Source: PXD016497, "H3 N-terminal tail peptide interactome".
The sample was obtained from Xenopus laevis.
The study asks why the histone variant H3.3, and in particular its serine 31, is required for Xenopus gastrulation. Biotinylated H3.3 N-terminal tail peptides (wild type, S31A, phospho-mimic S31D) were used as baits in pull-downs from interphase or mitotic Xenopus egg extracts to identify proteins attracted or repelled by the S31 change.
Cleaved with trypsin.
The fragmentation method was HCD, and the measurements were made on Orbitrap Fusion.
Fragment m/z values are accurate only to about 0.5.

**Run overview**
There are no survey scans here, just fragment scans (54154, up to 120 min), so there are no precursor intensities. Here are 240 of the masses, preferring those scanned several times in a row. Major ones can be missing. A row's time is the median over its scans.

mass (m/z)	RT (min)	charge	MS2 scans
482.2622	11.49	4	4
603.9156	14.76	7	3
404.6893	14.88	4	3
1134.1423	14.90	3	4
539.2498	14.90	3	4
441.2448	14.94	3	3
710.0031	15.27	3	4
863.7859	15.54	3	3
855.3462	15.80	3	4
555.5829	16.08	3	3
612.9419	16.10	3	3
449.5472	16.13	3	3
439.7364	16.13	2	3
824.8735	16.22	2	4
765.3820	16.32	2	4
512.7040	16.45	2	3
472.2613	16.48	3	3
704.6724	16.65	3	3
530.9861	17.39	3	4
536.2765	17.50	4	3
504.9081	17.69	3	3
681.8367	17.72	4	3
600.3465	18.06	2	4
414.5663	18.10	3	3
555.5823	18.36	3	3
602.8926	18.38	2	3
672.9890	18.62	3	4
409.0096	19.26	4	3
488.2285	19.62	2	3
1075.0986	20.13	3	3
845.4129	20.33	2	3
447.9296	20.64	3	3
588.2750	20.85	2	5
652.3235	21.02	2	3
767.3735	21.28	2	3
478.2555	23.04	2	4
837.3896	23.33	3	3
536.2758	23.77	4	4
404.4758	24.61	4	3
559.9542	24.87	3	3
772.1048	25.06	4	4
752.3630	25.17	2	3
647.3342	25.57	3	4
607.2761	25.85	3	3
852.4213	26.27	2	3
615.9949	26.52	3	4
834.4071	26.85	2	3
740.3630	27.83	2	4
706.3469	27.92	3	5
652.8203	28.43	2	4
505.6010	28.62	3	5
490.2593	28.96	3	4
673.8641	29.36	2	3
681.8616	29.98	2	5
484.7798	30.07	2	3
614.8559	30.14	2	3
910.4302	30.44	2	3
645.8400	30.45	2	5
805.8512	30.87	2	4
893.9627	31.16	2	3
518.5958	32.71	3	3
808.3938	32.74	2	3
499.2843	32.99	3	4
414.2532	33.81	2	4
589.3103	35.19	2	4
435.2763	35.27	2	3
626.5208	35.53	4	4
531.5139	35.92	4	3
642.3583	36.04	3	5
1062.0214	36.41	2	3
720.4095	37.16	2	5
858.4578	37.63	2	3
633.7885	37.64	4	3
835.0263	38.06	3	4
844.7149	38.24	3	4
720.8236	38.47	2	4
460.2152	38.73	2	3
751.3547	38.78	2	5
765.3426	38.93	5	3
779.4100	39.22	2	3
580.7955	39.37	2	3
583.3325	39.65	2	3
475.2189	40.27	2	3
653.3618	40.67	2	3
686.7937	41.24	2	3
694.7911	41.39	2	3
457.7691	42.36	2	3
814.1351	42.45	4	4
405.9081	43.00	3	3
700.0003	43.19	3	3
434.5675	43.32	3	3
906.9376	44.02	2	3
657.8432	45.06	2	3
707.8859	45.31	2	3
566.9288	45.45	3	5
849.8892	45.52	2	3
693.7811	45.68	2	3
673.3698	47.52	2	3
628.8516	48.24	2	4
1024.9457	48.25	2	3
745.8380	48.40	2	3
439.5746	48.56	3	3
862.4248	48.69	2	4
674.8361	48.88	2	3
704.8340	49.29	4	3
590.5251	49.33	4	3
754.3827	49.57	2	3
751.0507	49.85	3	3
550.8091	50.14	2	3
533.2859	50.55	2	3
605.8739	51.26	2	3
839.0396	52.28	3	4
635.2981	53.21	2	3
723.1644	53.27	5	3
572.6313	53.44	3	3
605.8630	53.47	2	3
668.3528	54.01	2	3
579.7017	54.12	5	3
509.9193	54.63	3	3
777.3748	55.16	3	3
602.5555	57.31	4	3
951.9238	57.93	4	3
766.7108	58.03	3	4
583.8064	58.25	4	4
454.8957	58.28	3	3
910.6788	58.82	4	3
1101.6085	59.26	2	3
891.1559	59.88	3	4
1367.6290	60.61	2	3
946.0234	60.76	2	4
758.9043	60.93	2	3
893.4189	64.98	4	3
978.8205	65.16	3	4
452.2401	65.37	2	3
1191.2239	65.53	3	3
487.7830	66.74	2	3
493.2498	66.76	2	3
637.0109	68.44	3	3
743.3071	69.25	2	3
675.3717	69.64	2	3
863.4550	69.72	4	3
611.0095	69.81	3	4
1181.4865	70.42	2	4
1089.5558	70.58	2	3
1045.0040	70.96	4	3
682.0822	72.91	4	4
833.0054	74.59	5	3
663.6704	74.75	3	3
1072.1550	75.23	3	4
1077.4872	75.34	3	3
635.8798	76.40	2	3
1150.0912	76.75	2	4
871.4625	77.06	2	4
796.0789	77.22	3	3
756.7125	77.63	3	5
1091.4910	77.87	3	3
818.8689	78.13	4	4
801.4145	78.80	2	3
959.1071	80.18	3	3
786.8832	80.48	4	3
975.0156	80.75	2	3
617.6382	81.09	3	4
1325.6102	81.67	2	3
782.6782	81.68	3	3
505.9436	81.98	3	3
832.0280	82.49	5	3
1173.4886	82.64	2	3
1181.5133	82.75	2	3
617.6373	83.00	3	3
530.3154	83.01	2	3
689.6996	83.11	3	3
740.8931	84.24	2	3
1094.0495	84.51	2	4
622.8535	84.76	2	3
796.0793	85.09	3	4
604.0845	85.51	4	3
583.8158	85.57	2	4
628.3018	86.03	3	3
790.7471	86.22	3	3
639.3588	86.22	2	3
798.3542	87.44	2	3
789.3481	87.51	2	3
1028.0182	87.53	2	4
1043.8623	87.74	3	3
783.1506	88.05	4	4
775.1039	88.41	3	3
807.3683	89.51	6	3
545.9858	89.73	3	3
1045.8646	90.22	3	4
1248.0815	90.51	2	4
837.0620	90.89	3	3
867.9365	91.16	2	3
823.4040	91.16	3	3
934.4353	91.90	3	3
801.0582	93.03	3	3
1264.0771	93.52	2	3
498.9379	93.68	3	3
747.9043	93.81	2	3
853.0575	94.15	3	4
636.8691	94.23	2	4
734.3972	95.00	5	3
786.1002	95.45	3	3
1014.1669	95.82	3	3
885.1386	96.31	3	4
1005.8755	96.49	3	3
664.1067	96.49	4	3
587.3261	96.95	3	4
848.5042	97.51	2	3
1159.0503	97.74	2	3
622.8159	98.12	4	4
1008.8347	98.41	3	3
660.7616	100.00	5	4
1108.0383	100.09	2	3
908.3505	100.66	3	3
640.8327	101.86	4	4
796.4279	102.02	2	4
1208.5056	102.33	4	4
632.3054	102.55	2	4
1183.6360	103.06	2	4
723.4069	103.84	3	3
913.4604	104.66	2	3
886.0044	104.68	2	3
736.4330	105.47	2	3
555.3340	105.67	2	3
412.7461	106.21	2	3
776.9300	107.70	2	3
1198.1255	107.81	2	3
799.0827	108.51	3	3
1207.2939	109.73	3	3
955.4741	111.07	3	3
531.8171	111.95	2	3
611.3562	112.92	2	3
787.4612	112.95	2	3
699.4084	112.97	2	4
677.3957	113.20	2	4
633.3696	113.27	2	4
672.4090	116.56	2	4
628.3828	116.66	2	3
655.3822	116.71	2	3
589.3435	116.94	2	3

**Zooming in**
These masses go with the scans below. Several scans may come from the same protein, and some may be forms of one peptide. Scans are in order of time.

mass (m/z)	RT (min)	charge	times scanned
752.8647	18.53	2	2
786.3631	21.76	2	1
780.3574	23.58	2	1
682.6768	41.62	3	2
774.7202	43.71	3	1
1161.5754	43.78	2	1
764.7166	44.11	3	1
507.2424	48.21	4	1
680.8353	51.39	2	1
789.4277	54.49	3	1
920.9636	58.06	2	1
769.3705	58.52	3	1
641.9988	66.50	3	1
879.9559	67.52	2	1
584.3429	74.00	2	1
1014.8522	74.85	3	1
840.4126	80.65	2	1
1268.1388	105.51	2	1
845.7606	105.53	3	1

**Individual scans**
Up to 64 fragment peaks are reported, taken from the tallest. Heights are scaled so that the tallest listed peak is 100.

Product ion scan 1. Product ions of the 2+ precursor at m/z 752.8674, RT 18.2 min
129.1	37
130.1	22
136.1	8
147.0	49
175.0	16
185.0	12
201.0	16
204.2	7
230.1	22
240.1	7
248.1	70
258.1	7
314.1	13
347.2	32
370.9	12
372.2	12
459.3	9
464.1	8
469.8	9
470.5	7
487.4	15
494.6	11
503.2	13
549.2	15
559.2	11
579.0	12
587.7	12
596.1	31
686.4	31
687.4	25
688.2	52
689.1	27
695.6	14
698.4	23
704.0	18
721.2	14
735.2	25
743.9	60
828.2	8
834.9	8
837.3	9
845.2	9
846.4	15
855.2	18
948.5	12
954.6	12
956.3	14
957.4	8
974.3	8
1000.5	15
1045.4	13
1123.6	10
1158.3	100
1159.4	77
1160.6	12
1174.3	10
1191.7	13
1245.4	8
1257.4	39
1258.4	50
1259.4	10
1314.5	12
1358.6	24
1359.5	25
Ranking:
1. (ac)-AAEGEQRATSDVTK (0.99)
Identified fragments:
129.1	37 = y1-H2O
130.1	22 = none
136.1	8 = none
147.0	49 = y1
175.0	16 = none
185.0	12 = b2
201.0	16 = none
204.2	7 = none
230.1	22 = y2-H2O
240.1	7 = none
248.1	70 = y2
258.1	7 = none
314.1	13 = b3
347.2	32 = y3
370.9	12 = b4
372.2	12 = none
459.3	9 = none
464.1	8 = none
469.8	9 = none
470.5	7 = none
487.4	15 = none
494.6	11 = none
503.2	13 = y9^2
549.2	15 = y5
559.2	11 = none
579.0	12 = none
587.7	12 = none
596.1	31 = y11^2
686.4	31 = none
687.4	25 = none
688.2	52 = none
689.1	27 = none
695.6	14 = none
698.4	23 = none
704.0	18 = none
721.2	14 = y7
735.2	25 = none
743.9	60 = precursor-H2O^2
828.2	8 = none
834.9	8 = none
837.3	9 = b8-H2O
845.2	9 = none
846.4	15 = none
855.2	18 = b8
948.5	12 = none
954.6	12 = none
956.3	14 = b9
957.4	8 = b9+i
974.3	8 = none
1000.5	15 = none
1045.4	13 = none
1123.6	10 = none
1158.3	100 = b11
1159.4	77 = b11+i
1160.6	12 = none
1174.3	10 = none
1191.7	13 = none
1245.4	8 = none
1257.4	39 = b12
1258.4	50 = none
1259.4	10 = none
1314.5	12 = none
1358.6	24 = b13
1359.5	25 = b13+i

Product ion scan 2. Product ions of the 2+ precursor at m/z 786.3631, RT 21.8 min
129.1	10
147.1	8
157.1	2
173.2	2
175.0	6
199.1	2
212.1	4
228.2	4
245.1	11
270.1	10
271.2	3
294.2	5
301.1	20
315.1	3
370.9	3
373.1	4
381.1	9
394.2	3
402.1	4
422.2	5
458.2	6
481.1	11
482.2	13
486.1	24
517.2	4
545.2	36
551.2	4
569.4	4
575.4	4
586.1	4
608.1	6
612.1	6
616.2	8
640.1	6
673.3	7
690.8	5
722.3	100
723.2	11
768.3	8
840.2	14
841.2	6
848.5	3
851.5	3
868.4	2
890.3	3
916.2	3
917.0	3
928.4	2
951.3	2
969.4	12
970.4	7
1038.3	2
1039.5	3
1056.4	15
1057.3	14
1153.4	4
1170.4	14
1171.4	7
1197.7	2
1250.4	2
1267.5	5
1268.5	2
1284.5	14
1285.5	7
Ranking:
1. SSLNNSETQETSFK (0.99)
Identified fragments:
129.1	10 = y1-H2O
147.1	8 = y1
157.1	2 = b2-H2O
173.2	2 = none
175.0	6 = b2
199.1	2 = none
212.1	4 = none
228.2	4 = none
245.1	11 = none
270.1	10 = b3-H2O
271.2	3 = none
294.2	5 = y2
301.1	20 = none
315.1	3 = none
370.9	3 = none
373.1	4 = none
381.1	9 = y3
394.2	3 = none
402.1	4 = b4
422.2	5 = none
458.2	6 = none
481.1	11 = none
482.2	13 = y4
486.1	24 = none
517.2	4 = none
545.2	36 = none
551.2	4 = none
569.4	4 = none
575.4	4 = a6
586.1	4 = none
608.1	6 = none
612.1	6 = none
616.2	8 = none
640.1	6 = none
673.3	7 = none
690.8	5 = none
722.3	100 = y6-NH3
723.2	11 = y6-NH3+i
768.3	8 = none
840.2	14 = y7
841.2	6 = y7+i
848.5	3 = none
851.5	3 = none
868.4	2 = none
890.3	3 = none
916.2	3 = none
917.0	3 = none
928.4	2 = none
951.3	2 = y8-H2O
969.4	12 = y8
970.4	7 = y8+i
1038.3	2 = none
1039.5	3 = none
1056.4	15 = y9
1057.3	14 = none
1153.4	4 = y10-NH3
1170.4	14 = y10
1171.4	7 = y10+i
1197.7	2 = none
1250.4	2 = none
1267.5	5 = y11-NH3
1268.5	2 = y11-NH3+i
1284.5	14 = y11
1285.5	7 = y11+i

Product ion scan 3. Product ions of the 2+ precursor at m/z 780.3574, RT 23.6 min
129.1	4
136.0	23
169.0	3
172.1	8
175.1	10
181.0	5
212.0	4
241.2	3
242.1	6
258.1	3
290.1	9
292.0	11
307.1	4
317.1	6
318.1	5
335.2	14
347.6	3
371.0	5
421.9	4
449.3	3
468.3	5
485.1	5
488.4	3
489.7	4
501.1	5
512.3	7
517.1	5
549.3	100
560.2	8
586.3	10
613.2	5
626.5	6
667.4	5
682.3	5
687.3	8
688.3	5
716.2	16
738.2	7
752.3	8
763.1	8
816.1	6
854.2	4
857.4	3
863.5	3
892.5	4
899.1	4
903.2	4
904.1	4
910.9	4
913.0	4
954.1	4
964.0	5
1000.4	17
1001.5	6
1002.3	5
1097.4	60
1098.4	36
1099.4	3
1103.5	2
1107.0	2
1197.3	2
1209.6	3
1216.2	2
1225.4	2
Ranking:
1. GNYQPPSETPGDAAR (0.99)
Identified fragments:
129.1	4 = none
136.0	23 = Imm-Y
169.0	3 = none
172.1	8 = b2
175.1	10 = y1
181.0	5 = none
212.0	4 = none
241.2	3 = none
242.1	6 = none
258.1	3 = none
290.1	9 = none
292.0	11 = none
307.1	4 = a3
317.1	6 = none
318.1	5 = none
335.2	14 = b3
347.6	3 = none
371.0	5 = none
421.9	4 = none
449.3	3 = none
468.3	5 = none
485.1	5 = none
488.4	3 = none
489.7	4 = none
501.1	5 = none
512.3	7 = none
517.1	5 = none
549.3	100 = y11^2
560.2	8 = b5
586.3	10 = y6
613.2	5 = none
626.5	6 = none
667.4	5 = none
682.3	5 = none
687.3	8 = y7
688.3	5 = none
716.2	16 = a7
738.2	7 = none
752.3	8 = y14^2
763.1	8 = none
816.1	6 = none
854.2	4 = none
857.4	3 = none
863.5	3 = none
892.5	4 = none
899.1	4 = none
903.2	4 = none
904.1	4 = none
910.9	4 = none
913.0	4 = none
954.1	4 = none
964.0	5 = none
1000.4	17 = y10
1001.5	6 = y10+i
1002.3	5 = none
1097.4	60 = y11
1098.4	36 = y11+i
1099.4	3 = none
1103.5	2 = none
1107.0	2 = none
1197.3	2 = none
1209.6	3 = none
1216.2	2 = none
1225.4	2 = none

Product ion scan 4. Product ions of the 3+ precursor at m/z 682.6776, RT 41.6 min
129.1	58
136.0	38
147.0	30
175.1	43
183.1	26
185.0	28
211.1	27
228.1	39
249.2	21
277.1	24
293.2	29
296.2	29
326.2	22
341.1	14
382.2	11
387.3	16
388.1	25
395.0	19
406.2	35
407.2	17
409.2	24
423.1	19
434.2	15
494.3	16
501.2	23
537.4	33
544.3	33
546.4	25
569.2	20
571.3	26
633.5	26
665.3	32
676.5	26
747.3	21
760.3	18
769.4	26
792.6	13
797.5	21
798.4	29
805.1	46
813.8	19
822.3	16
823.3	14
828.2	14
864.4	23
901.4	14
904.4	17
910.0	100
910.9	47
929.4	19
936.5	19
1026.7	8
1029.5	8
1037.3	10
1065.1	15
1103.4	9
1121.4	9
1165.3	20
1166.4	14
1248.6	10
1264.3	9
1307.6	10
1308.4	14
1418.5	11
Ranking:
1. VQPIDSVGEEKAYEPATGR (0.99)
Identified fragments:
129.1	58 = none
136.0	38 = Imm-Y
147.0	30 = none
175.1	43 = y1
183.1	26 = none
185.0	28 = none
211.1	27 = b2-NH3
228.1	39 = b2
249.2	21 = none
277.1	24 = none
293.2	29 = none
296.2	29 = none
326.2	22 = none
341.1	14 = none
382.2	11 = none
387.3	16 = y4-NH3
388.1	25 = none
395.0	19 = none
406.2	35 = none
407.2	17 = none
409.2	24 = none
423.1	19 = none
434.2	15 = none
494.3	16 = none
501.2	23 = y5
537.4	33 = y15^3
544.3	33 = none
546.4	25 = none
569.2	20 = none
571.3	26 = none
633.5	26 = none
665.3	32 = none
676.5	26 = none
747.3	21 = y14^2
760.3	18 = none
769.4	26 = none
792.6	13 = none
797.5	21 = none
798.4	29 = none
805.1	46 = y15^2
813.8	19 = none
822.3	16 = b15^2
823.3	14 = none
828.2	14 = none
864.4	23 = y8
901.4	14 = none
904.4	17 = none
910.0	100 = y17^2
910.9	47 = none
929.4	19 = none
936.5	19 = b18^2
1026.7	8 = none
1029.5	8 = none
1037.3	10 = none
1065.1	15 = none
1103.4	9 = none
1121.4	9 = y10
1165.3	20 = none
1166.4	14 = none
1248.6	10 = none
1264.3	9 = none
1307.6	10 = y12
1308.4	14 = none
1418.5	11 = none

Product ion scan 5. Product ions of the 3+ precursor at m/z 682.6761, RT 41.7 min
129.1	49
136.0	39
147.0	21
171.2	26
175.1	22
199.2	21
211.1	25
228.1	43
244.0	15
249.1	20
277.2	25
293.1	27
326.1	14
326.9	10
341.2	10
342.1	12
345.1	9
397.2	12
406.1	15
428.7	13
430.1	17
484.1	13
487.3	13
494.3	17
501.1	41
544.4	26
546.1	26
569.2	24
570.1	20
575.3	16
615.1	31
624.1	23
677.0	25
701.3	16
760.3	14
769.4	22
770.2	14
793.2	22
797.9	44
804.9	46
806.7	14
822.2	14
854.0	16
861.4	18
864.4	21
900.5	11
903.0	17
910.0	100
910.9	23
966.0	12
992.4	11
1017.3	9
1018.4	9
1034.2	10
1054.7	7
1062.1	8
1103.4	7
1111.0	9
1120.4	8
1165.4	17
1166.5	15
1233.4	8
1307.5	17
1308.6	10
Same precursor as scan 4 and at about the same time. The peaks in common include that scan's b2, y1, y5, y8, y12, y15^2 and y17^2.
Ranking:
1. VQPIDSVGEEKAYEPATGR (0.99)
Identified fragments:
129.1	49 = none
136.0	39 = Imm-Y
147.0	21 = none
171.2	26 = none
175.1	22 = y1
199.2	21 = none
211.1	25 = b2-NH3
228.1	43 = b2
244.0	15 = none
249.1	20 = none
277.2	25 = none
293.1	27 = none
326.1	14 = none
326.9	10 = none
341.2	10 = none
342.1	12 = none
345.1	9 = none
397.2	12 = y7^2
406.1	15 = none
428.7	13 = none
430.1	17 = none
484.1	13 = none
487.3	13 = none
494.3	17 = none
501.1	41 = y5
544.4	26 = none
546.1	26 = none
569.2	24 = none
570.1	20 = none
575.3	16 = none
615.1	31 = none
624.1	23 = none
677.0	25 = none
701.3	16 = none
760.3	14 = none
769.4	22 = none
770.2	14 = none
793.2	22 = y7
797.9	44 = none
804.9	46 = y15^2
806.7	14 = none
822.2	14 = none
854.0	16 = none
861.4	18 = y16^2
864.4	21 = y8
900.5	11 = none
903.0	17 = none
910.0	100 = y17^2
910.9	23 = none
966.0	12 = none
992.4	11 = y9
1017.3	9 = none
1018.4	9 = none
1034.2	10 = none
1054.7	7 = b10
1062.1	8 = none
1103.4	7 = y10-H2O
1111.0	9 = none
1120.4	8 = none
1165.4	17 = none
1166.5	15 = none
1233.4	8 = y11-NH3
1307.5	17 = y12
1308.6	10 = y12+i

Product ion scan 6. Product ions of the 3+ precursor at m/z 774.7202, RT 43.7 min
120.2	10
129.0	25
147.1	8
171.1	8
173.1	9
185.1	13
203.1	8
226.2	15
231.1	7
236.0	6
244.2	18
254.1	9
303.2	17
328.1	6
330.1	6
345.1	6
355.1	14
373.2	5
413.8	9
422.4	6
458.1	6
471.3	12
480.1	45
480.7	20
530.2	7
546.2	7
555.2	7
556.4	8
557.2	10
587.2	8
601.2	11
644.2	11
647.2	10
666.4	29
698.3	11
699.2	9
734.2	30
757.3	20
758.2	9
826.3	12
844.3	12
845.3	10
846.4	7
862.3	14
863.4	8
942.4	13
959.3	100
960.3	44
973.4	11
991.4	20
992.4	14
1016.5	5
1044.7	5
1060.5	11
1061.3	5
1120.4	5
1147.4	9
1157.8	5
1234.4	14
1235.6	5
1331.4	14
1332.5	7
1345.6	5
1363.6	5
Ranking:
1. SLKEEGISFPSSTPQSTSNTPK (0.99)
Identified fragments:
120.2	10 = none
129.0	25 = y1-H2O
147.1	8 = y1
171.1	8 = none
173.1	9 = a2 or y3^2
185.1	13 = none
203.1	8 = none
226.2	15 = none
231.1	7 = none
236.0	6 = none
244.2	18 = y2
254.1	9 = none
303.2	17 = none
328.1	6 = y3-NH3
330.1	6 = none
345.1	6 = y3
355.1	14 = none
373.2	5 = none
413.8	9 = none
422.4	6 = none
458.1	6 = b4
471.3	12 = none
480.1	45 = y9^2
480.7	20 = none
530.2	7 = none
546.2	7 = y5
555.2	7 = none
556.4	8 = none
557.2	10 = none
587.2	8 = b5
601.2	11 = none
644.2	11 = b6
647.2	10 = y6
666.4	29 = y13^2
698.3	11 = none
699.2	9 = none
734.2	30 = y7
757.3	20 = b7
758.2	9 = b7+i
826.3	12 = b8-H2O
844.3	12 = b8
845.3	10 = none
846.4	7 = none
862.3	14 = y8
863.4	8 = y8+i
942.4	13 = y9-NH3
959.3	100 = y9
960.3	44 = y9+i
973.4	11 = b9-H2O
991.4	20 = b9
992.4	14 = b9+i
1016.5	5 = none
1044.7	5 = none
1060.5	11 = y10
1061.3	5 = none
1120.4	5 = none
1147.4	9 = y11
1157.8	5 = none
1234.4	14 = y12
1235.6	5 = y12+i
1331.4	14 = y13
1332.5	7 = y13+i
1345.6	5 = b13-H2O
1363.6	5 = b13

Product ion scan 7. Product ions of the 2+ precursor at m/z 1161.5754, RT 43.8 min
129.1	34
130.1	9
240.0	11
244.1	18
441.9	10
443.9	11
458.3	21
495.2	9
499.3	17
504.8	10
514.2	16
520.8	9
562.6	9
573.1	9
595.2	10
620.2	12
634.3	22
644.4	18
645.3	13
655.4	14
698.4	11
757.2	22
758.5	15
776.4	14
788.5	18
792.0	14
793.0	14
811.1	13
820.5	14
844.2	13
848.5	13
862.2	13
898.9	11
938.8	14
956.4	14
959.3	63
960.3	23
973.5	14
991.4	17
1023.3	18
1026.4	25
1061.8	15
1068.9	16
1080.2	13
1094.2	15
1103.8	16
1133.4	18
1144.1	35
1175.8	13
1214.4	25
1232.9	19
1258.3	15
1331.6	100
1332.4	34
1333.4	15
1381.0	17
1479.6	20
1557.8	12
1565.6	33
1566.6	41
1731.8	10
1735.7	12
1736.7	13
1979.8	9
Same neutral mass as scan 6, in a different charge state and at about the same time. Recurring here: that scan's b6, b7, b8, b9, y2, y8, y9 and y13.
Ranking:
1. SLKEEGISFPSSTPQSTSNTPK (0.99)
Identified fragments:
129.1	34 = y1-H2O
130.1	9 = none
240.0	11 = none
244.1	18 = y2
441.9	10 = none
443.9	11 = none
458.3	21 = b4
495.2	9 = none
499.3	17 = none
504.8	10 = none
514.2	16 = none
520.8	9 = none
562.6	9 = none
573.1	9 = none
595.2	10 = none
620.2	12 = none
634.3	22 = none
644.4	18 = b6
645.3	13 = none
655.4	14 = none
698.4	11 = none
757.2	22 = b7
758.5	15 = none
776.4	14 = none
788.5	18 = none
792.0	14 = none
793.0	14 = none
811.1	13 = none
820.5	14 = none
844.2	13 = b8
848.5	13 = none
862.2	13 = y8
898.9	11 = none
938.8	14 = none
956.4	14 = none
959.3	63 = y9
960.3	23 = y9+i
973.5	14 = b9-H2O
991.4	17 = b9
1023.3	18 = none
1026.4	25 = none
1061.8	15 = y20^2
1068.9	16 = none
1080.2	13 = none
1094.2	15 = none
1103.8	16 = none
1133.4	18 = none
1144.1	35 = none
1175.8	13 = none
1214.4	25 = none
1232.9	19 = none
1258.3	15 = none
1331.6	100 = y13
1332.4	34 = y13+i
1333.4	15 = none
1381.0	17 = none
1479.6	20 = none
1557.8	12 = none
1565.6	33 = y15
1566.6	41 = none
1731.8	10 = none
1735.7	12 = y17
1736.7	13 = y17+i
1979.8	9 = none

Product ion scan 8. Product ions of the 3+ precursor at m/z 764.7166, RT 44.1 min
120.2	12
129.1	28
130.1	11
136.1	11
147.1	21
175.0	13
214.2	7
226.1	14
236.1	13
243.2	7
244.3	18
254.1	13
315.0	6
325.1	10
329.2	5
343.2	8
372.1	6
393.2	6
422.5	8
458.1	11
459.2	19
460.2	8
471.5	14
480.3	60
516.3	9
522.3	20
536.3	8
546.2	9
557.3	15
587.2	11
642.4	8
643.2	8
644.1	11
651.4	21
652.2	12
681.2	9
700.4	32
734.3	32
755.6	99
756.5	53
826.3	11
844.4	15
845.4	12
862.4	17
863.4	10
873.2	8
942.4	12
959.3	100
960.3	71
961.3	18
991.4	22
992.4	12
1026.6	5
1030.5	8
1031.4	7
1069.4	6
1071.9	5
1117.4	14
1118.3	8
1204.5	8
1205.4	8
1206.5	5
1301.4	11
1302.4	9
Ranking:
1. SLKEEGISFPSSAPQSTSNTPK (0.99)
Identified fragments:
120.2	12 = Imm-F
129.1	28 = y1-H2O
130.1	11 = none
136.1	11 = none
147.1	21 = y1
175.0	13 = none
214.2	7 = none
226.1	14 = y2-H2O
236.1	13 = none
243.2	7 = none
244.3	18 = none
254.1	13 = none
315.0	6 = none
325.1	10 = none
329.2	5 = b3
343.2	8 = none
372.1	6 = none
393.2	6 = none
422.5	8 = none
458.1	11 = b4
459.2	19 = y4
460.2	8 = none
471.5	14 = none
480.3	60 = y9^2
516.3	9 = none
522.3	20 = none
536.3	8 = none
546.2	9 = y5
557.3	15 = none
587.2	11 = b5
642.4	8 = y13-H2O^2
643.2	8 = none
644.1	11 = b6
651.4	21 = y13^2
652.2	12 = none
681.2	9 = none
700.4	32 = none
734.3	32 = y7
755.6	99 = none
756.5	53 = none
826.3	11 = b8-H2O
844.4	15 = b8 or y8-H2O
845.4	12 = none
862.4	17 = y8
863.4	10 = y8+i
873.2	8 = none
942.4	12 = y9-NH3
959.3	100 = y9
960.3	71 = y9+i
961.3	18 = none
991.4	22 = b9
992.4	12 = b9+i
1026.6	5 = none
1030.5	8 = y10
1031.4	7 = none
1069.4	6 = none
1071.9	5 = none
1117.4	14 = y11
1118.3	8 = y11+i
1204.5	8 = y12
1205.4	8 = none
1206.5	5 = none
1301.4	11 = none
1302.4	9 = none

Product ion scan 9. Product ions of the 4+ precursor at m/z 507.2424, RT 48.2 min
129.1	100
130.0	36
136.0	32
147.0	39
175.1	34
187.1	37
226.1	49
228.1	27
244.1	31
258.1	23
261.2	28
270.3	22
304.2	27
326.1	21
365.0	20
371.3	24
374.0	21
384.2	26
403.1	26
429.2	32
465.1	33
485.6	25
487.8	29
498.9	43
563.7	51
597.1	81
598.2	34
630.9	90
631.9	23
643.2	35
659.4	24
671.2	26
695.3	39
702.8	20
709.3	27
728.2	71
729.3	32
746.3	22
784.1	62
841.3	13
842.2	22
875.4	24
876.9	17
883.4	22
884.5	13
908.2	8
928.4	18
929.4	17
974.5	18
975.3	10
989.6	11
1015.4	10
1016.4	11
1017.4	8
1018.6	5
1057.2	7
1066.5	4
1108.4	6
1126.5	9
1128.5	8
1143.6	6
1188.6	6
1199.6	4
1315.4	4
Ranking:
1. LTDHMDAVQSSIMGHVER (0.99)
Identified fragments:
129.1	100 = none
130.0	36 = none
136.0	32 = none
147.0	39 = none
175.1	34 = y1
187.1	37 = a2
226.1	49 = none
228.1	27 = none
244.1	31 = none
258.1	23 = none
261.2	28 = none
270.3	22 = none
304.2	27 = y2
326.1	21 = none
365.0	20 = none
371.3	24 = none
374.0	21 = none
384.2	26 = none
403.1	26 = y3
429.2	32 = none
465.1	33 = none
485.6	25 = none
487.8	29 = none
498.9	43 = none
563.7	51 = none
597.1	81 = y5
598.2	34 = none
630.9	90 = none
631.9	23 = none
643.2	35 = none
659.4	24 = none
671.2	26 = none
695.3	39 = none
702.8	20 = none
709.3	27 = none
728.2	71 = y6
729.3	32 = y6+i
746.3	22 = none
784.1	62 = b7
841.3	13 = y7
842.2	22 = none
875.4	24 = none
876.9	17 = none
883.4	22 = b8
884.5	13 = b8+i
908.2	8 = none
928.4	18 = y8
929.4	17 = none
974.5	18 = none
975.3	10 = none
989.6	11 = none
1015.4	10 = y9
1016.4	11 = none
1017.4	8 = none
1018.6	5 = none
1057.2	7 = none
1066.5	4 = none
1108.4	6 = none
1126.5	9 = y10-NH3
1128.5	8 = none
1143.6	6 = y10
1188.6	6 = none
1199.6	4 = none
1315.4	4 = none

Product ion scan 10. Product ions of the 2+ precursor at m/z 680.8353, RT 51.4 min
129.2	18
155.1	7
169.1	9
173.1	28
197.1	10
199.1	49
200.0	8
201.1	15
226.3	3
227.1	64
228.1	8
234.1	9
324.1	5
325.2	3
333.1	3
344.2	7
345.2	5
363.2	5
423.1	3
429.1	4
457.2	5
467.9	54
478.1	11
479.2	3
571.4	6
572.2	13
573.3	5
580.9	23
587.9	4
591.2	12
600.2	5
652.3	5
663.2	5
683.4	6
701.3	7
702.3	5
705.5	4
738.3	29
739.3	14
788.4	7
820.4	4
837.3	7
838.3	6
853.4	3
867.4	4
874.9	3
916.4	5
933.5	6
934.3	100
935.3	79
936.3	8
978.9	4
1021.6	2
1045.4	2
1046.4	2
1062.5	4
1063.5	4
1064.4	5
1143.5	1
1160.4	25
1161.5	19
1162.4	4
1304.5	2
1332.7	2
Ranking:
1. AEPEPVFIDESK (0.99)
Identified fragments:
129.2	18 = y1-H2O
155.1	7 = none
169.1	9 = none
173.1	28 = a2
197.1	10 = none
199.1	49 = none
200.0	8 = none
201.1	15 = b2
226.3	3 = none
227.1	64 = none
228.1	8 = none
234.1	9 = y2
324.1	5 = none
325.2	3 = none
333.1	3 = none
344.2	7 = none
345.2	5 = none
363.2	5 = y3
423.1	3 = none
429.1	4 = none
457.2	5 = none
467.9	54 = y8^2
478.1	11 = y4
479.2	3 = y4+i
571.4	6 = none
572.2	13 = y10-H2O^2 or y10-NH3^2
573.3	5 = none
580.9	23 = y10^2
587.9	4 = none
591.2	12 = y5
600.2	5 = none
652.3	5 = none
663.2	5 = none
683.4	6 = none
701.3	7 = none
702.3	5 = none
705.5	4 = none
738.3	29 = y6
739.3	14 = y6+i
788.4	7 = none
820.4	4 = y7-NH3
837.3	7 = none
838.3	6 = none
853.4	3 = none
867.4	4 = none
874.9	3 = none
916.4	5 = y8-H2O
933.5	6 = none
934.3	100 = y8
935.3	79 = none
936.3	8 = none
978.9	4 = none
1021.6	2 = none
1045.4	2 = y9-H2O
1046.4	2 = none
1062.5	4 = none
1063.5	4 = y9
1064.4	5 = none
1143.5	1 = y10-NH3
1160.4	25 = y10
1161.5	19 = y10+i
1162.4	4 = none
1304.5	2 = none
1332.7	2 = none

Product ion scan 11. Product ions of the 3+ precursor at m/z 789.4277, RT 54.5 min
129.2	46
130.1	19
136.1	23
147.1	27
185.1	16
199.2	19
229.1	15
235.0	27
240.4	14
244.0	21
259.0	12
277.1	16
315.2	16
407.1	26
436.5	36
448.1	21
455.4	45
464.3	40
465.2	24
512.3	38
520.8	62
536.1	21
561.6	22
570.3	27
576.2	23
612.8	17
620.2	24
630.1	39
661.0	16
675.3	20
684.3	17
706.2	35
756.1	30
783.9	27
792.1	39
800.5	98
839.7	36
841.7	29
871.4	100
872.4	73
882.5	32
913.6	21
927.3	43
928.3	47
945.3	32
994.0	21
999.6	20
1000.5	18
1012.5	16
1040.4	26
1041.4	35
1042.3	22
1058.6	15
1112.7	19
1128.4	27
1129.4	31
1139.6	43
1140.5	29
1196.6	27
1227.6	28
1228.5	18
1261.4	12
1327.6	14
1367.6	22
Ranking:
1. QDRPQSTNIVVEQPVVQSTLK (0.98)
Identified fragments:
129.2	46 = y1-H2O
130.1	19 = none
136.1	23 = none
147.1	27 = y1
185.1	16 = none
199.2	19 = none
229.1	15 = none
235.0	27 = none
240.4	14 = none
244.0	21 = b2
259.0	12 = none
277.1	16 = none
315.2	16 = none
407.1	26 = b7^2
436.5	36 = y8^2
448.1	21 = y4
455.4	45 = none
464.3	40 = b8^2
465.2	24 = none
512.3	38 = none
520.8	62 = b9^2
536.1	21 = none
561.6	22 = none
570.3	27 = b10^2
576.2	23 = y5
612.8	17 = none
620.2	24 = b11^2
630.1	39 = none
661.0	16 = none
675.3	20 = y6
684.3	17 = b12^2 or a6
706.2	35 = none
756.1	30 = none
783.9	27 = none
792.1	39 = none
800.5	98 = none
839.7	36 = none
841.7	29 = none
871.4	100 = y8
872.4	73 = none
882.5	32 = none
913.6	21 = none
927.3	43 = b8
928.3	47 = none
945.3	32 = none
994.0	21 = none
999.6	20 = y9
1000.5	18 = none
1012.5	16 = a9
1040.4	26 = b9
1041.4	35 = none
1042.3	22 = none
1058.6	15 = none
1112.7	19 = none
1128.4	27 = y10
1129.4	31 = none
1139.6	43 = b10
1140.5	29 = b10+i
1196.6	27 = none
1227.6	28 = y11
1228.5	18 = y11+i
1261.4	12 = none
1327.6	14 = none
1367.6	22 = b12

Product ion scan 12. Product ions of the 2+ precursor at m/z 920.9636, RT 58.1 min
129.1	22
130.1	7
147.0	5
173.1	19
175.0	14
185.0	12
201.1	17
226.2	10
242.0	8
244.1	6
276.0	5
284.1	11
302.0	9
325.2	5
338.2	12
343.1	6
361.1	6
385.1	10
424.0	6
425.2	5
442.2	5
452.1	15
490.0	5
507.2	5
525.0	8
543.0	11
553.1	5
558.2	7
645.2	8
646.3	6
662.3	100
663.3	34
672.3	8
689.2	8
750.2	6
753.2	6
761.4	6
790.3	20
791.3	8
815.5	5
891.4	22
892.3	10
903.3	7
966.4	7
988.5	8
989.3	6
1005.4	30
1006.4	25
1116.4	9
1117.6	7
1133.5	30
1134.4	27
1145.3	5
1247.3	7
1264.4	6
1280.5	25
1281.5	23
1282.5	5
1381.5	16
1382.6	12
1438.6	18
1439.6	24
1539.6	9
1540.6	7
Ranking:
1. SLTTGTFQNTQPLNYR (0.99)
Identified fragments:
129.1	22 = none
130.1	7 = none
147.0	5 = none
173.1	19 = a2
175.0	14 = y1
185.0	12 = none
201.1	17 = b2
226.2	10 = none
242.0	8 = none
244.1	6 = none
276.0	5 = none
284.1	11 = b3-H2O
302.0	9 = b3
325.2	5 = none
338.2	12 = y2
343.1	6 = none
361.1	6 = none
385.1	10 = b4-H2O
424.0	6 = none
425.2	5 = none
442.2	5 = b5-H2O
452.1	15 = y3
490.0	5 = none
507.2	5 = none
525.0	8 = none
543.0	11 = b6-H2O
553.1	5 = none
558.2	7 = y9-H2O^2
645.2	8 = y5-NH3
646.3	6 = none
662.3	100 = y5
663.3	34 = y5+i
672.3	8 = none
689.2	8 = none
750.2	6 = none
753.2	6 = none
761.4	6 = y13-H2O^2
790.3	20 = y6
791.3	8 = y6+i
815.5	5 = none
891.4	22 = y7
892.3	10 = y7+i
903.3	7 = none
966.4	7 = none
988.5	8 = y8-NH3
989.3	6 = y8-NH3+i
1005.4	30 = y8
1006.4	25 = y8+i
1116.4	9 = y9-NH3
1117.6	7 = y9-NH3+i
1133.5	30 = y9
1134.4	27 = y9+i
1145.3	5 = none
1247.3	7 = none
1264.4	6 = none
1280.5	25 = y10
1281.5	23 = y10+i
1282.5	5 = none
1381.5	16 = y11
1382.6	12 = y11+i
1438.6	18 = y12
1439.6	24 = none
1539.6	9 = y13
1540.6	7 = y13+i

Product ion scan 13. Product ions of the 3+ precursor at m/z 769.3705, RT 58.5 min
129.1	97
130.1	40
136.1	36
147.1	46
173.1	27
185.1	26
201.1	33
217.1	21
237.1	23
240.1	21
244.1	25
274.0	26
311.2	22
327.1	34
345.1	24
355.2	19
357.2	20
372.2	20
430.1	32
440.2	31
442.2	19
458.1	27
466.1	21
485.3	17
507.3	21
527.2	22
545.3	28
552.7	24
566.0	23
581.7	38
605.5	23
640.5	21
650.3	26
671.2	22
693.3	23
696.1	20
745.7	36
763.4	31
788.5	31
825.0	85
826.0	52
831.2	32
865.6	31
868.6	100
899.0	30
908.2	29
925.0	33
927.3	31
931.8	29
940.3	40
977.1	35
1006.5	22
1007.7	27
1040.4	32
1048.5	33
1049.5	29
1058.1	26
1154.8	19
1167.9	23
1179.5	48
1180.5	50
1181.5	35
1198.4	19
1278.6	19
Ranking:
1. LSEGALSPDGTVMATASHDGYVK (0.99)
Identified fragments:
129.1	97 = y1-H2O
130.1	40 = none
136.1	36 = Imm-Y
147.1	46 = y1
173.1	27 = a2
185.1	26 = none
201.1	33 = b2
217.1	21 = none
237.1	23 = none
240.1	21 = none
244.1	25 = none
274.0	26 = none
311.2	22 = none
327.1	34 = none
345.1	24 = none
355.2	19 = none
357.2	20 = none
372.2	20 = none
430.1	32 = none
440.2	31 = b5-H2O
442.2	19 = none
458.1	27 = b5
466.1	21 = y4
485.3	17 = none
507.3	21 = none
527.2	22 = none
545.3	28 = none
552.7	24 = none
566.0	23 = none
581.7	38 = none
605.5	23 = none
640.5	21 = none
650.3	26 = none
671.2	22 = none
693.3	23 = none
696.1	20 = none
745.7	36 = none
763.4	31 = precursor-H2O^3
788.5	31 = none
825.0	85 = y16^2
826.0	52 = none
831.2	32 = none
865.6	31 = none
868.6	100 = y17^2
899.0	30 = none
908.2	29 = none
925.0	33 = y18^2
927.3	31 = b10
931.8	29 = none
940.3	40 = none
977.1	35 = none
1006.5	22 = none
1007.7	27 = none
1040.4	32 = none
1048.5	33 = y10
1049.5	29 = none
1058.1	26 = none
1154.8	19 = none
1167.9	23 = none
1179.5	48 = y11
1180.5	50 = none
1181.5	35 = none
1198.4	19 = none
1278.6	19 = y12

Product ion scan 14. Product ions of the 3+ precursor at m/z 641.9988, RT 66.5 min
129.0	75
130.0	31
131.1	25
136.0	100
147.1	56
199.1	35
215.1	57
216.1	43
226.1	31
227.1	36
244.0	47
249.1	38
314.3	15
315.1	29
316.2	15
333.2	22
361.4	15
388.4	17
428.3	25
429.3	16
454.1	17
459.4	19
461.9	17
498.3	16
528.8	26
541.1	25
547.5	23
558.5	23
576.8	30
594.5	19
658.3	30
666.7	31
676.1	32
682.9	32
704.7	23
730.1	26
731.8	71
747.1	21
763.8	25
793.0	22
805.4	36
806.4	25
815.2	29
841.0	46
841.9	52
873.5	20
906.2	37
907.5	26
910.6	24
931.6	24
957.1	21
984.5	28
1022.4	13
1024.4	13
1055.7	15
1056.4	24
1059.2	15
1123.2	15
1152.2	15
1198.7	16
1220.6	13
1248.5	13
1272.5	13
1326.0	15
Ranking:
1. NEAFLETNFKEAAAAAVK (0.99)
Identified fragments:
129.0	75 = y1-H2O
130.0	31 = none
131.1	25 = none
136.0	100 = none
147.1	56 = y1
199.1	35 = none
215.1	57 = none
216.1	43 = none
226.1	31 = b2-H2O
227.1	36 = none
244.0	47 = b2
249.1	38 = none
314.3	15 = none
315.1	29 = b3
316.2	15 = none
333.2	22 = none
361.4	15 = none
388.4	17 = none
428.3	25 = none
429.3	16 = none
454.1	17 = none
459.4	19 = y5
461.9	17 = none
498.3	16 = none
528.8	26 = none
541.1	25 = none
547.5	23 = none
558.5	23 = none
576.8	30 = none
594.5	19 = none
658.3	30 = none
666.7	31 = none
676.1	32 = none
682.9	32 = none
704.7	23 = none
730.1	26 = none
731.8	71 = y14^2
747.1	21 = none
763.8	25 = none
793.0	22 = none
805.4	36 = y15^2 or b7
806.4	25 = none
815.2	29 = none
841.0	46 = y16^2
841.9	52 = none
873.5	20 = none
906.2	37 = none
907.5	26 = none
910.6	24 = none
931.6	24 = none
957.1	21 = none
984.5	28 = none
1022.4	13 = none
1024.4	13 = none
1055.7	15 = none
1056.4	24 = none
1059.2	15 = none
1123.2	15 = none
1152.2	15 = none
1198.7	16 = none
1220.6	13 = y12
1248.5	13 = none
1272.5	13 = none
1326.0	15 = none

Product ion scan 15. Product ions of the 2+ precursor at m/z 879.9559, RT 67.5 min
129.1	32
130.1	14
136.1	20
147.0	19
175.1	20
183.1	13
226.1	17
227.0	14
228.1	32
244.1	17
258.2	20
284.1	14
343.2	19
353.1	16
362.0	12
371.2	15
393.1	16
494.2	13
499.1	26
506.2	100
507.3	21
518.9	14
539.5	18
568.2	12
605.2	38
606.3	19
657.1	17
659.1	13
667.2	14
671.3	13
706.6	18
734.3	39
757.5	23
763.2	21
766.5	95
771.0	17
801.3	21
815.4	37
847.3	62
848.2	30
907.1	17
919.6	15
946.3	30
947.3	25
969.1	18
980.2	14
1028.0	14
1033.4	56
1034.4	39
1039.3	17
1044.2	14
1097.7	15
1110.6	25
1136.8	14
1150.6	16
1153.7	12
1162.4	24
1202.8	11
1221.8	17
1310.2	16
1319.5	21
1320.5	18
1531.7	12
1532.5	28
Ranking:
1. INPDGTQSVIEVPYAR (0.99)
Identified fragments:
129.1	32 = none
130.1	14 = none
136.1	20 = Imm-Y
147.0	19 = none
175.1	20 = y1
183.1	13 = none
226.1	17 = none
227.0	14 = none
228.1	32 = b2
244.1	17 = none
258.2	20 = none
284.1	14 = none
343.2	19 = none
353.1	16 = none
362.0	12 = none
371.2	15 = none
393.1	16 = none
494.2	13 = none
499.1	26 = none
506.2	100 = y4
507.3	21 = y4+i
518.9	14 = none
539.5	18 = none
568.2	12 = none
605.2	38 = y5
606.3	19 = y5+i
657.1	17 = none
659.1	13 = none
667.2	14 = none
671.3	13 = none
706.6	18 = none
734.3	39 = y6
757.5	23 = none
763.2	21 = none
766.5	95 = y14^2
771.0	17 = none
801.3	21 = none
815.4	37 = none
847.3	62 = y7
848.2	30 = y7+i
907.1	17 = none
919.6	15 = none
946.3	30 = y8
947.3	25 = none
969.1	18 = none
980.2	14 = none
1028.0	14 = none
1033.4	56 = y9
1034.4	39 = y9+i
1039.3	17 = none
1044.2	14 = none
1097.7	15 = none
1110.6	25 = none
1136.8	14 = none
1150.6	16 = none
1153.7	12 = none
1162.4	24 = none
1202.8	11 = none
1221.8	17 = none
1310.2	16 = none
1319.5	21 = y12
1320.5	18 = y12+i
1531.7	12 = y14
1532.5	28 = none

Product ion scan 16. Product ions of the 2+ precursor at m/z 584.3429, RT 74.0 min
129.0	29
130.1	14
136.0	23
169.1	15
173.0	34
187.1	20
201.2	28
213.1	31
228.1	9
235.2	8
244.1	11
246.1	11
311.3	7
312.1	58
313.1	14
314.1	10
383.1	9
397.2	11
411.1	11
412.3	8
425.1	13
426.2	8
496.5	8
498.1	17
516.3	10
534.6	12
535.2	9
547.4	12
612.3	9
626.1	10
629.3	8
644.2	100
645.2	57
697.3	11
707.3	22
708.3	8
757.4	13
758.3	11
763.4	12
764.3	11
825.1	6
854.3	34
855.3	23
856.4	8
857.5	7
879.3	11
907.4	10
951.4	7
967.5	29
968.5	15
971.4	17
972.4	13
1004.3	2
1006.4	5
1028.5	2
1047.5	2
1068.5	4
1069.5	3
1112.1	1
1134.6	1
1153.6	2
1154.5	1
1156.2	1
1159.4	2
Ranking:
1. VPDVIPPGFVK (0.99)
Identified fragments:
129.0	29 = y1-H2O
130.1	14 = none
136.0	23 = none
169.1	15 = a2
173.0	34 = none
187.1	20 = none
201.2	28 = none
213.1	31 = none
228.1	9 = y2-H2O
235.2	8 = none
244.1	11 = none
246.1	11 = y2
311.3	7 = none
312.1	58 = b3
313.1	14 = none
314.1	10 = none
383.1	9 = a4
397.2	11 = none
411.1	11 = b4
412.3	8 = none
425.1	13 = none
426.2	8 = none
496.5	8 = none
498.1	17 = none
516.3	10 = none
534.6	12 = none
535.2	9 = none
547.4	12 = y5
612.3	9 = none
626.1	10 = none
629.3	8 = none
644.2	100 = y6
645.2	57 = none
697.3	11 = none
707.3	22 = none
708.3	8 = none
757.4	13 = y7
758.3	11 = none
763.4	12 = none
764.3	11 = none
825.1	6 = none
854.3	34 = none
855.3	23 = none
856.4	8 = none
857.5	7 = none
879.3	11 = none
907.4	10 = none
951.4	7 = none
967.5	29 = none
968.5	15 = none
971.4	17 = y9
972.4	13 = y9+i
1004.3	2 = none
1006.4	5 = none
1028.5	2 = none
1047.5	2 = none
1068.5	4 = y10
1069.5	3 = y10+i
1112.1	1 = none
1134.6	1 = none
1153.6	2 = none
1154.5	1 = none
1156.2	1 = none
1159.4	2 = none

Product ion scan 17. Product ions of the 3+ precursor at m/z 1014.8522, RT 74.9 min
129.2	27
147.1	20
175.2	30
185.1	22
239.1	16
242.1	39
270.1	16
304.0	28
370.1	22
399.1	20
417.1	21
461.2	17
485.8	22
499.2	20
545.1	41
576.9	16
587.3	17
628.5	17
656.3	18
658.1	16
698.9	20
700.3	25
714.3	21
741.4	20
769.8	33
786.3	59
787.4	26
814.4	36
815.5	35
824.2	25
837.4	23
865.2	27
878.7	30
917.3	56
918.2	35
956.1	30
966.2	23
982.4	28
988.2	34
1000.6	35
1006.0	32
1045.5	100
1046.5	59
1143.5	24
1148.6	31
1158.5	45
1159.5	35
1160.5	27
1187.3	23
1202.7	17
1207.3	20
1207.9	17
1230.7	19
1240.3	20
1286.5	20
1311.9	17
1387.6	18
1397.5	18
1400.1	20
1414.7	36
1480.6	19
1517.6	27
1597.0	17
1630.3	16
Ranking:
1. RSTGGQLNSSGPSASQLQQLQMQLQLER (0.99)
Identified fragments:
129.2	27 = a1
147.1	20 = none
175.2	30 = y1
185.1	22 = none
239.1	16 = none
242.1	39 = none
270.1	16 = none
304.0	28 = y2
370.1	22 = none
399.1	20 = none
417.1	21 = y3
461.2	17 = none
485.8	22 = none
499.2	20 = none
545.1	41 = y4
576.9	16 = none
587.3	17 = b6
628.5	17 = none
656.3	18 = none
658.1	16 = y5
698.9	20 = none
700.3	25 = b7
714.3	21 = none
741.4	20 = none
769.8	33 = none
786.3	59 = y6
787.4	26 = y6+i
814.4	36 = b8
815.5	35 = none
824.2	25 = none
837.4	23 = none
865.2	27 = none
878.7	30 = b18^2
917.3	56 = y7
918.2	35 = y7+i
956.1	30 = none
966.2	23 = none
982.4	28 = none
988.2	34 = b10
1000.6	35 = none
1006.0	32 = none
1045.5	100 = y8
1046.5	59 = y8+i
1143.5	24 = none
1148.6	31 = none
1158.5	45 = y9
1159.5	35 = y9+i
1160.5	27 = none
1187.3	23 = none
1202.7	17 = none
1207.3	20 = none
1207.9	17 = none
1230.7	19 = none
1240.3	20 = none
1286.5	20 = y10
1311.9	17 = none
1387.6	18 = b15
1397.5	18 = none
1400.1	20 = y26^2
1414.7	36 = y11
1480.6	19 = none
1517.6	27 = none
1597.0	17 = none
1630.3	16 = none

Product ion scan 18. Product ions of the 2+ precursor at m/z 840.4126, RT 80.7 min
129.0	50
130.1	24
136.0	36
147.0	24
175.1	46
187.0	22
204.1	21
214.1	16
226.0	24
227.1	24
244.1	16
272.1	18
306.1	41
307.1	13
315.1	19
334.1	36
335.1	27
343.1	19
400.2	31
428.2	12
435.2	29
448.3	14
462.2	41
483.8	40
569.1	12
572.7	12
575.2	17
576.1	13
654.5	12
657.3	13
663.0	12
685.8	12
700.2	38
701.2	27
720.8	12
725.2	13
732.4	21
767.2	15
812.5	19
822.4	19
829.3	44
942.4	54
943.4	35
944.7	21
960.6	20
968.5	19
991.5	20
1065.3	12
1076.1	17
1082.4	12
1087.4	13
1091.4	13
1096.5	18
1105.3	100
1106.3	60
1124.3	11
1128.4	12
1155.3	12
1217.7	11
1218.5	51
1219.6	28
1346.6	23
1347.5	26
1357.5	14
Ranking:
1. FWQIYIEGQDQPR (0.99)
Identified fragments:
129.0	50 = none
130.1	24 = none
136.0	36 = Imm-Y
147.0	24 = none
175.1	46 = y1
187.0	22 = none
204.1	21 = none
214.1	16 = none
226.0	24 = none
227.1	24 = none
244.1	16 = none
272.1	18 = y2
306.1	41 = a2
307.1	13 = none
315.1	19 = none
334.1	36 = b2
335.1	27 = none
343.1	19 = none
400.2	31 = y3
428.2	12 = none
435.2	29 = none
448.3	14 = none
462.2	41 = b3
483.8	40 = none
569.1	12 = none
572.7	12 = none
575.2	17 = b4
576.1	13 = none
654.5	12 = none
657.3	13 = none
663.0	12 = none
685.8	12 = none
700.2	38 = y6
701.2	27 = none
720.8	12 = none
725.2	13 = none
732.4	21 = none
767.2	15 = none
812.5	19 = none
822.4	19 = none
829.3	44 = y7
942.4	54 = y8
943.4	35 = y8+i
944.7	21 = none
960.6	20 = none
968.5	19 = none
991.5	20 = none
1065.3	12 = none
1076.1	17 = none
1082.4	12 = none
1087.4	13 = none
1091.4	13 = none
1096.5	18 = none
1105.3	100 = y9
1106.3	60 = y9+i
1124.3	11 = none
1128.4	12 = none
1155.3	12 = none
1217.7	11 = none
1218.5	51 = y10
1219.6	28 = y10+i
1346.6	23 = y11
1347.5	26 = none
1357.5	14 = none

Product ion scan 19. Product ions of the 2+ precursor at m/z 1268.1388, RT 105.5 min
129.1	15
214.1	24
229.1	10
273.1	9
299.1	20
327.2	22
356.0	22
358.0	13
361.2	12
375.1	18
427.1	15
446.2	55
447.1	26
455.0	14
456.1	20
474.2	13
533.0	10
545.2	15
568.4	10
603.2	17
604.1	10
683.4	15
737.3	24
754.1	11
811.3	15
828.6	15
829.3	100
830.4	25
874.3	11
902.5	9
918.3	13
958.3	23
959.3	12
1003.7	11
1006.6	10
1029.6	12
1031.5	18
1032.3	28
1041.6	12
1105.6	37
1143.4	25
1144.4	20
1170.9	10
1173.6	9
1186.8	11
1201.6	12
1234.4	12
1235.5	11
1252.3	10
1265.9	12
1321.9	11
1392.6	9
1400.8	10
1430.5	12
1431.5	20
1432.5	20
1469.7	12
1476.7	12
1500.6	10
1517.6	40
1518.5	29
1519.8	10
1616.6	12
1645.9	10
Ranking:
1. GVGLFPSNFVSSSLNAEPEEVVEK (0.99)
Identified fragments:
129.1	15 = a2 or y1-H2O
214.1	24 = b3
229.1	10 = none
273.1	9 = none
299.1	20 = a4
327.2	22 = b4
356.0	22 = none
358.0	13 = none
361.2	12 = none
375.1	18 = y3
427.1	15 = none
446.2	55 = a5
447.1	26 = none
455.0	14 = none
456.1	20 = b5-H2O or y4-H2O
474.2	13 = y4 or b5
533.0	10 = none
545.2	15 = none
568.4	10 = none
603.2	17 = y5
604.1	10 = none
683.4	15 = none
737.3	24 = none
754.1	11 = none
811.3	15 = y7-H2O
828.6	15 = none
829.3	100 = y7
830.4	25 = y7+i
874.3	11 = none
902.5	9 = none
918.3	13 = none
958.3	23 = y8
959.3	12 = y8+i
1003.7	11 = none
1006.6	10 = none
1029.6	12 = none
1031.5	18 = y19^2
1032.3	28 = none
1041.6	12 = none
1105.6	37 = b11
1143.4	25 = y10
1144.4	20 = y10+i
1170.9	10 = none
1173.6	9 = none
1186.8	11 = none
1201.6	12 = none
1234.4	12 = none
1235.5	11 = none
1252.3	10 = none
1265.9	12 = none
1321.9	11 = none
1392.6	9 = b14
1400.8	10 = none
1430.5	12 = y13
1431.5	20 = none
1432.5	20 = none
1469.7	12 = none
1476.7	12 = none
1500.6	10 = y14-NH3
1517.6	40 = y14
1518.5	29 = y14+i
1519.8	10 = none
1616.6	12 = y15
1645.9	10 = none

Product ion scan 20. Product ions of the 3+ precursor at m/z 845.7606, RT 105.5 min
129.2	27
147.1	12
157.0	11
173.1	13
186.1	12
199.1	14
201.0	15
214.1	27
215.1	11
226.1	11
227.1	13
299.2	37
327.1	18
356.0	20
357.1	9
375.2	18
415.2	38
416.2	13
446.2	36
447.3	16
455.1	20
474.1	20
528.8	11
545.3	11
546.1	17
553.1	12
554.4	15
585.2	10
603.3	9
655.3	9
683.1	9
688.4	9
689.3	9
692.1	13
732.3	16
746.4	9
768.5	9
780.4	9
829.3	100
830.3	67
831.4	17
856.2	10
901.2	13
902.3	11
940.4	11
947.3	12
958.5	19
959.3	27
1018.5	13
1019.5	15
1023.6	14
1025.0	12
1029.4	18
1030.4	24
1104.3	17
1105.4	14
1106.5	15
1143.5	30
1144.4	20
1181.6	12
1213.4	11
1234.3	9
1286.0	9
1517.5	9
The same neutral mass as scan 19, in a different charge state and at about the same time. Recurring here: that scan's b3, b4, y3, y5, y7, y8, y10 and y14.
Ranking:
1. GVGLFPSNFVSSSLNAEPEEVVEK (0.99)
Identified fragments:
129.2	27 = a2 or y1-H2O
147.1	12 = y1
157.0	11 = b2
173.1	13 = none
186.1	12 = a3
199.1	14 = none
201.0	15 = none
214.1	27 = b3
215.1	11 = none
226.1	11 = none
227.1	13 = none
299.2	37 = a4
327.1	18 = b4
356.0	20 = none
357.1	9 = none
375.2	18 = y3
415.2	38 = y7^2
416.2	13 = none
446.2	36 = a5
447.3	16 = none
455.1	20 = none
474.1	20 = y4 or b5
528.8	11 = none
545.3	11 = none
546.1	17 = none
553.1	12 = b6-H2O or b11^2
554.4	15 = none
585.2	10 = y5-H2O
603.3	9 = y5
655.3	9 = none
683.1	9 = none
688.4	9 = none
689.3	9 = none
692.1	13 = none
732.3	16 = y6
746.4	9 = none
768.5	9 = none
780.4	9 = b16-H2O^2
829.3	100 = y7
830.3	67 = y7+i
831.4	17 = none
856.2	10 = none
901.2	13 = none
902.3	11 = none
940.4	11 = y8-H2O
947.3	12 = none
958.5	19 = y8
959.3	27 = none
1018.5	13 = b10
1019.5	15 = none
1023.6	14 = none
1025.0	12 = none
1029.4	18 = y9
1030.4	24 = none
1104.3	17 = none
1105.4	14 = none
1106.5	15 = none
1143.5	30 = y10
1144.4	20 = y10+i
1181.6	12 = none
1213.4	11 = none
1234.3	9 = none
1286.0	9 = none
1517.5	9 = y14

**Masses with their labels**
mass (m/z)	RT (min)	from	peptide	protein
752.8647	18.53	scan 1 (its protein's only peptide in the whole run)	(ac)-AAEGEQRATSDVTK	dnaaf5 (rests on one peptide)
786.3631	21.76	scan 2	SSLNNSETQETSFK	znf638.S
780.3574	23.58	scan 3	GNYQPPSETPGDAAR	a variant or close relative of znf638.S
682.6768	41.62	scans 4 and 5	VQPIDSVGEEKAYEPATGR	aldh9a1.S
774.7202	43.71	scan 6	SLKEEGISFPSSTPQSTSNTPK	a variant or close relative of Signal transducing adapter molecule 2 (A0A974H1J4)
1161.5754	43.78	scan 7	SLKEEGISFPSSTPQSTSNTPK	a variant or close relative of Signal transducing adapter molecule 2 (A0A974H1J4)
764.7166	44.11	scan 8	SLKEEGISFPSSAPQSTSNTPK	Signal transducing adapter molecule 2 (A0A974H1J4)
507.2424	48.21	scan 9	LTDHMDAVQSSIMGHVER	edc4
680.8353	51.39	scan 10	AEPEPVFIDESK	a variant or close relative of Signal transducing adapter molecule 2 (A0A974H1J4)
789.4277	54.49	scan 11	QDRPQSTNIVVEQPVVQSTLK	znf638.S
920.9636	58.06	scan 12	SLTTGTFQNTQPLNYR	aldh9a1.S
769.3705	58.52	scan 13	LSEGALSPDGTVMATASHDGYVK	a variant or close relative of edc4
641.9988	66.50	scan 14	NEAFLETNFKEAAAAAVK	znf638.S
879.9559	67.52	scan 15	INPDGTQSVIEVPYAR	cnpy2.L
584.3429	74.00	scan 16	VPDVIPPGFVK	znf638.S
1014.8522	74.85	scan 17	RSTGGQLNSSGPSASQLQQLQMQLQLER	kcmf1
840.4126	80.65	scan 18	FWQIYIEGQDQPR	edc4
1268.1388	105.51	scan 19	GVGLFPSNFVSSSLNAEPEEVVEK	Signal transducing adapter molecule 2 (A0A974H1J4)
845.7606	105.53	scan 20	GVGLFPSNFVSSSLNAEPEEVVEK	Signal transducing adapter molecule 2 (A0A974H1J4)

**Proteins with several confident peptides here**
- Scans 2, 3, 11, 14 and 16: 5 peptides of Zinc finger protein 638 isoform X1 (znf638.S, A0A8J1M0N6) or of its close relatives.
- Scans 4, 5 and 12: 2 peptides of Aldehyde dehydrogenase 9 family member A1 S homeolog (aldh9a1.S, Q7ZXX4). These scans cover residues 24-39 and 44-62 of its 518 residues.
- Scans 6, 7, 8, 10, 19 and 20: 4 peptides of Signal transducing adapter molecule 2 (XELAEV_18047095mg, A0A974H1J4) or of its close relatives.
- Scans 9, 13 and 18: 3 peptides of Enhancer of mRNA-decapping protein 4 (edc4, Q7ZXT3) or of its close relatives.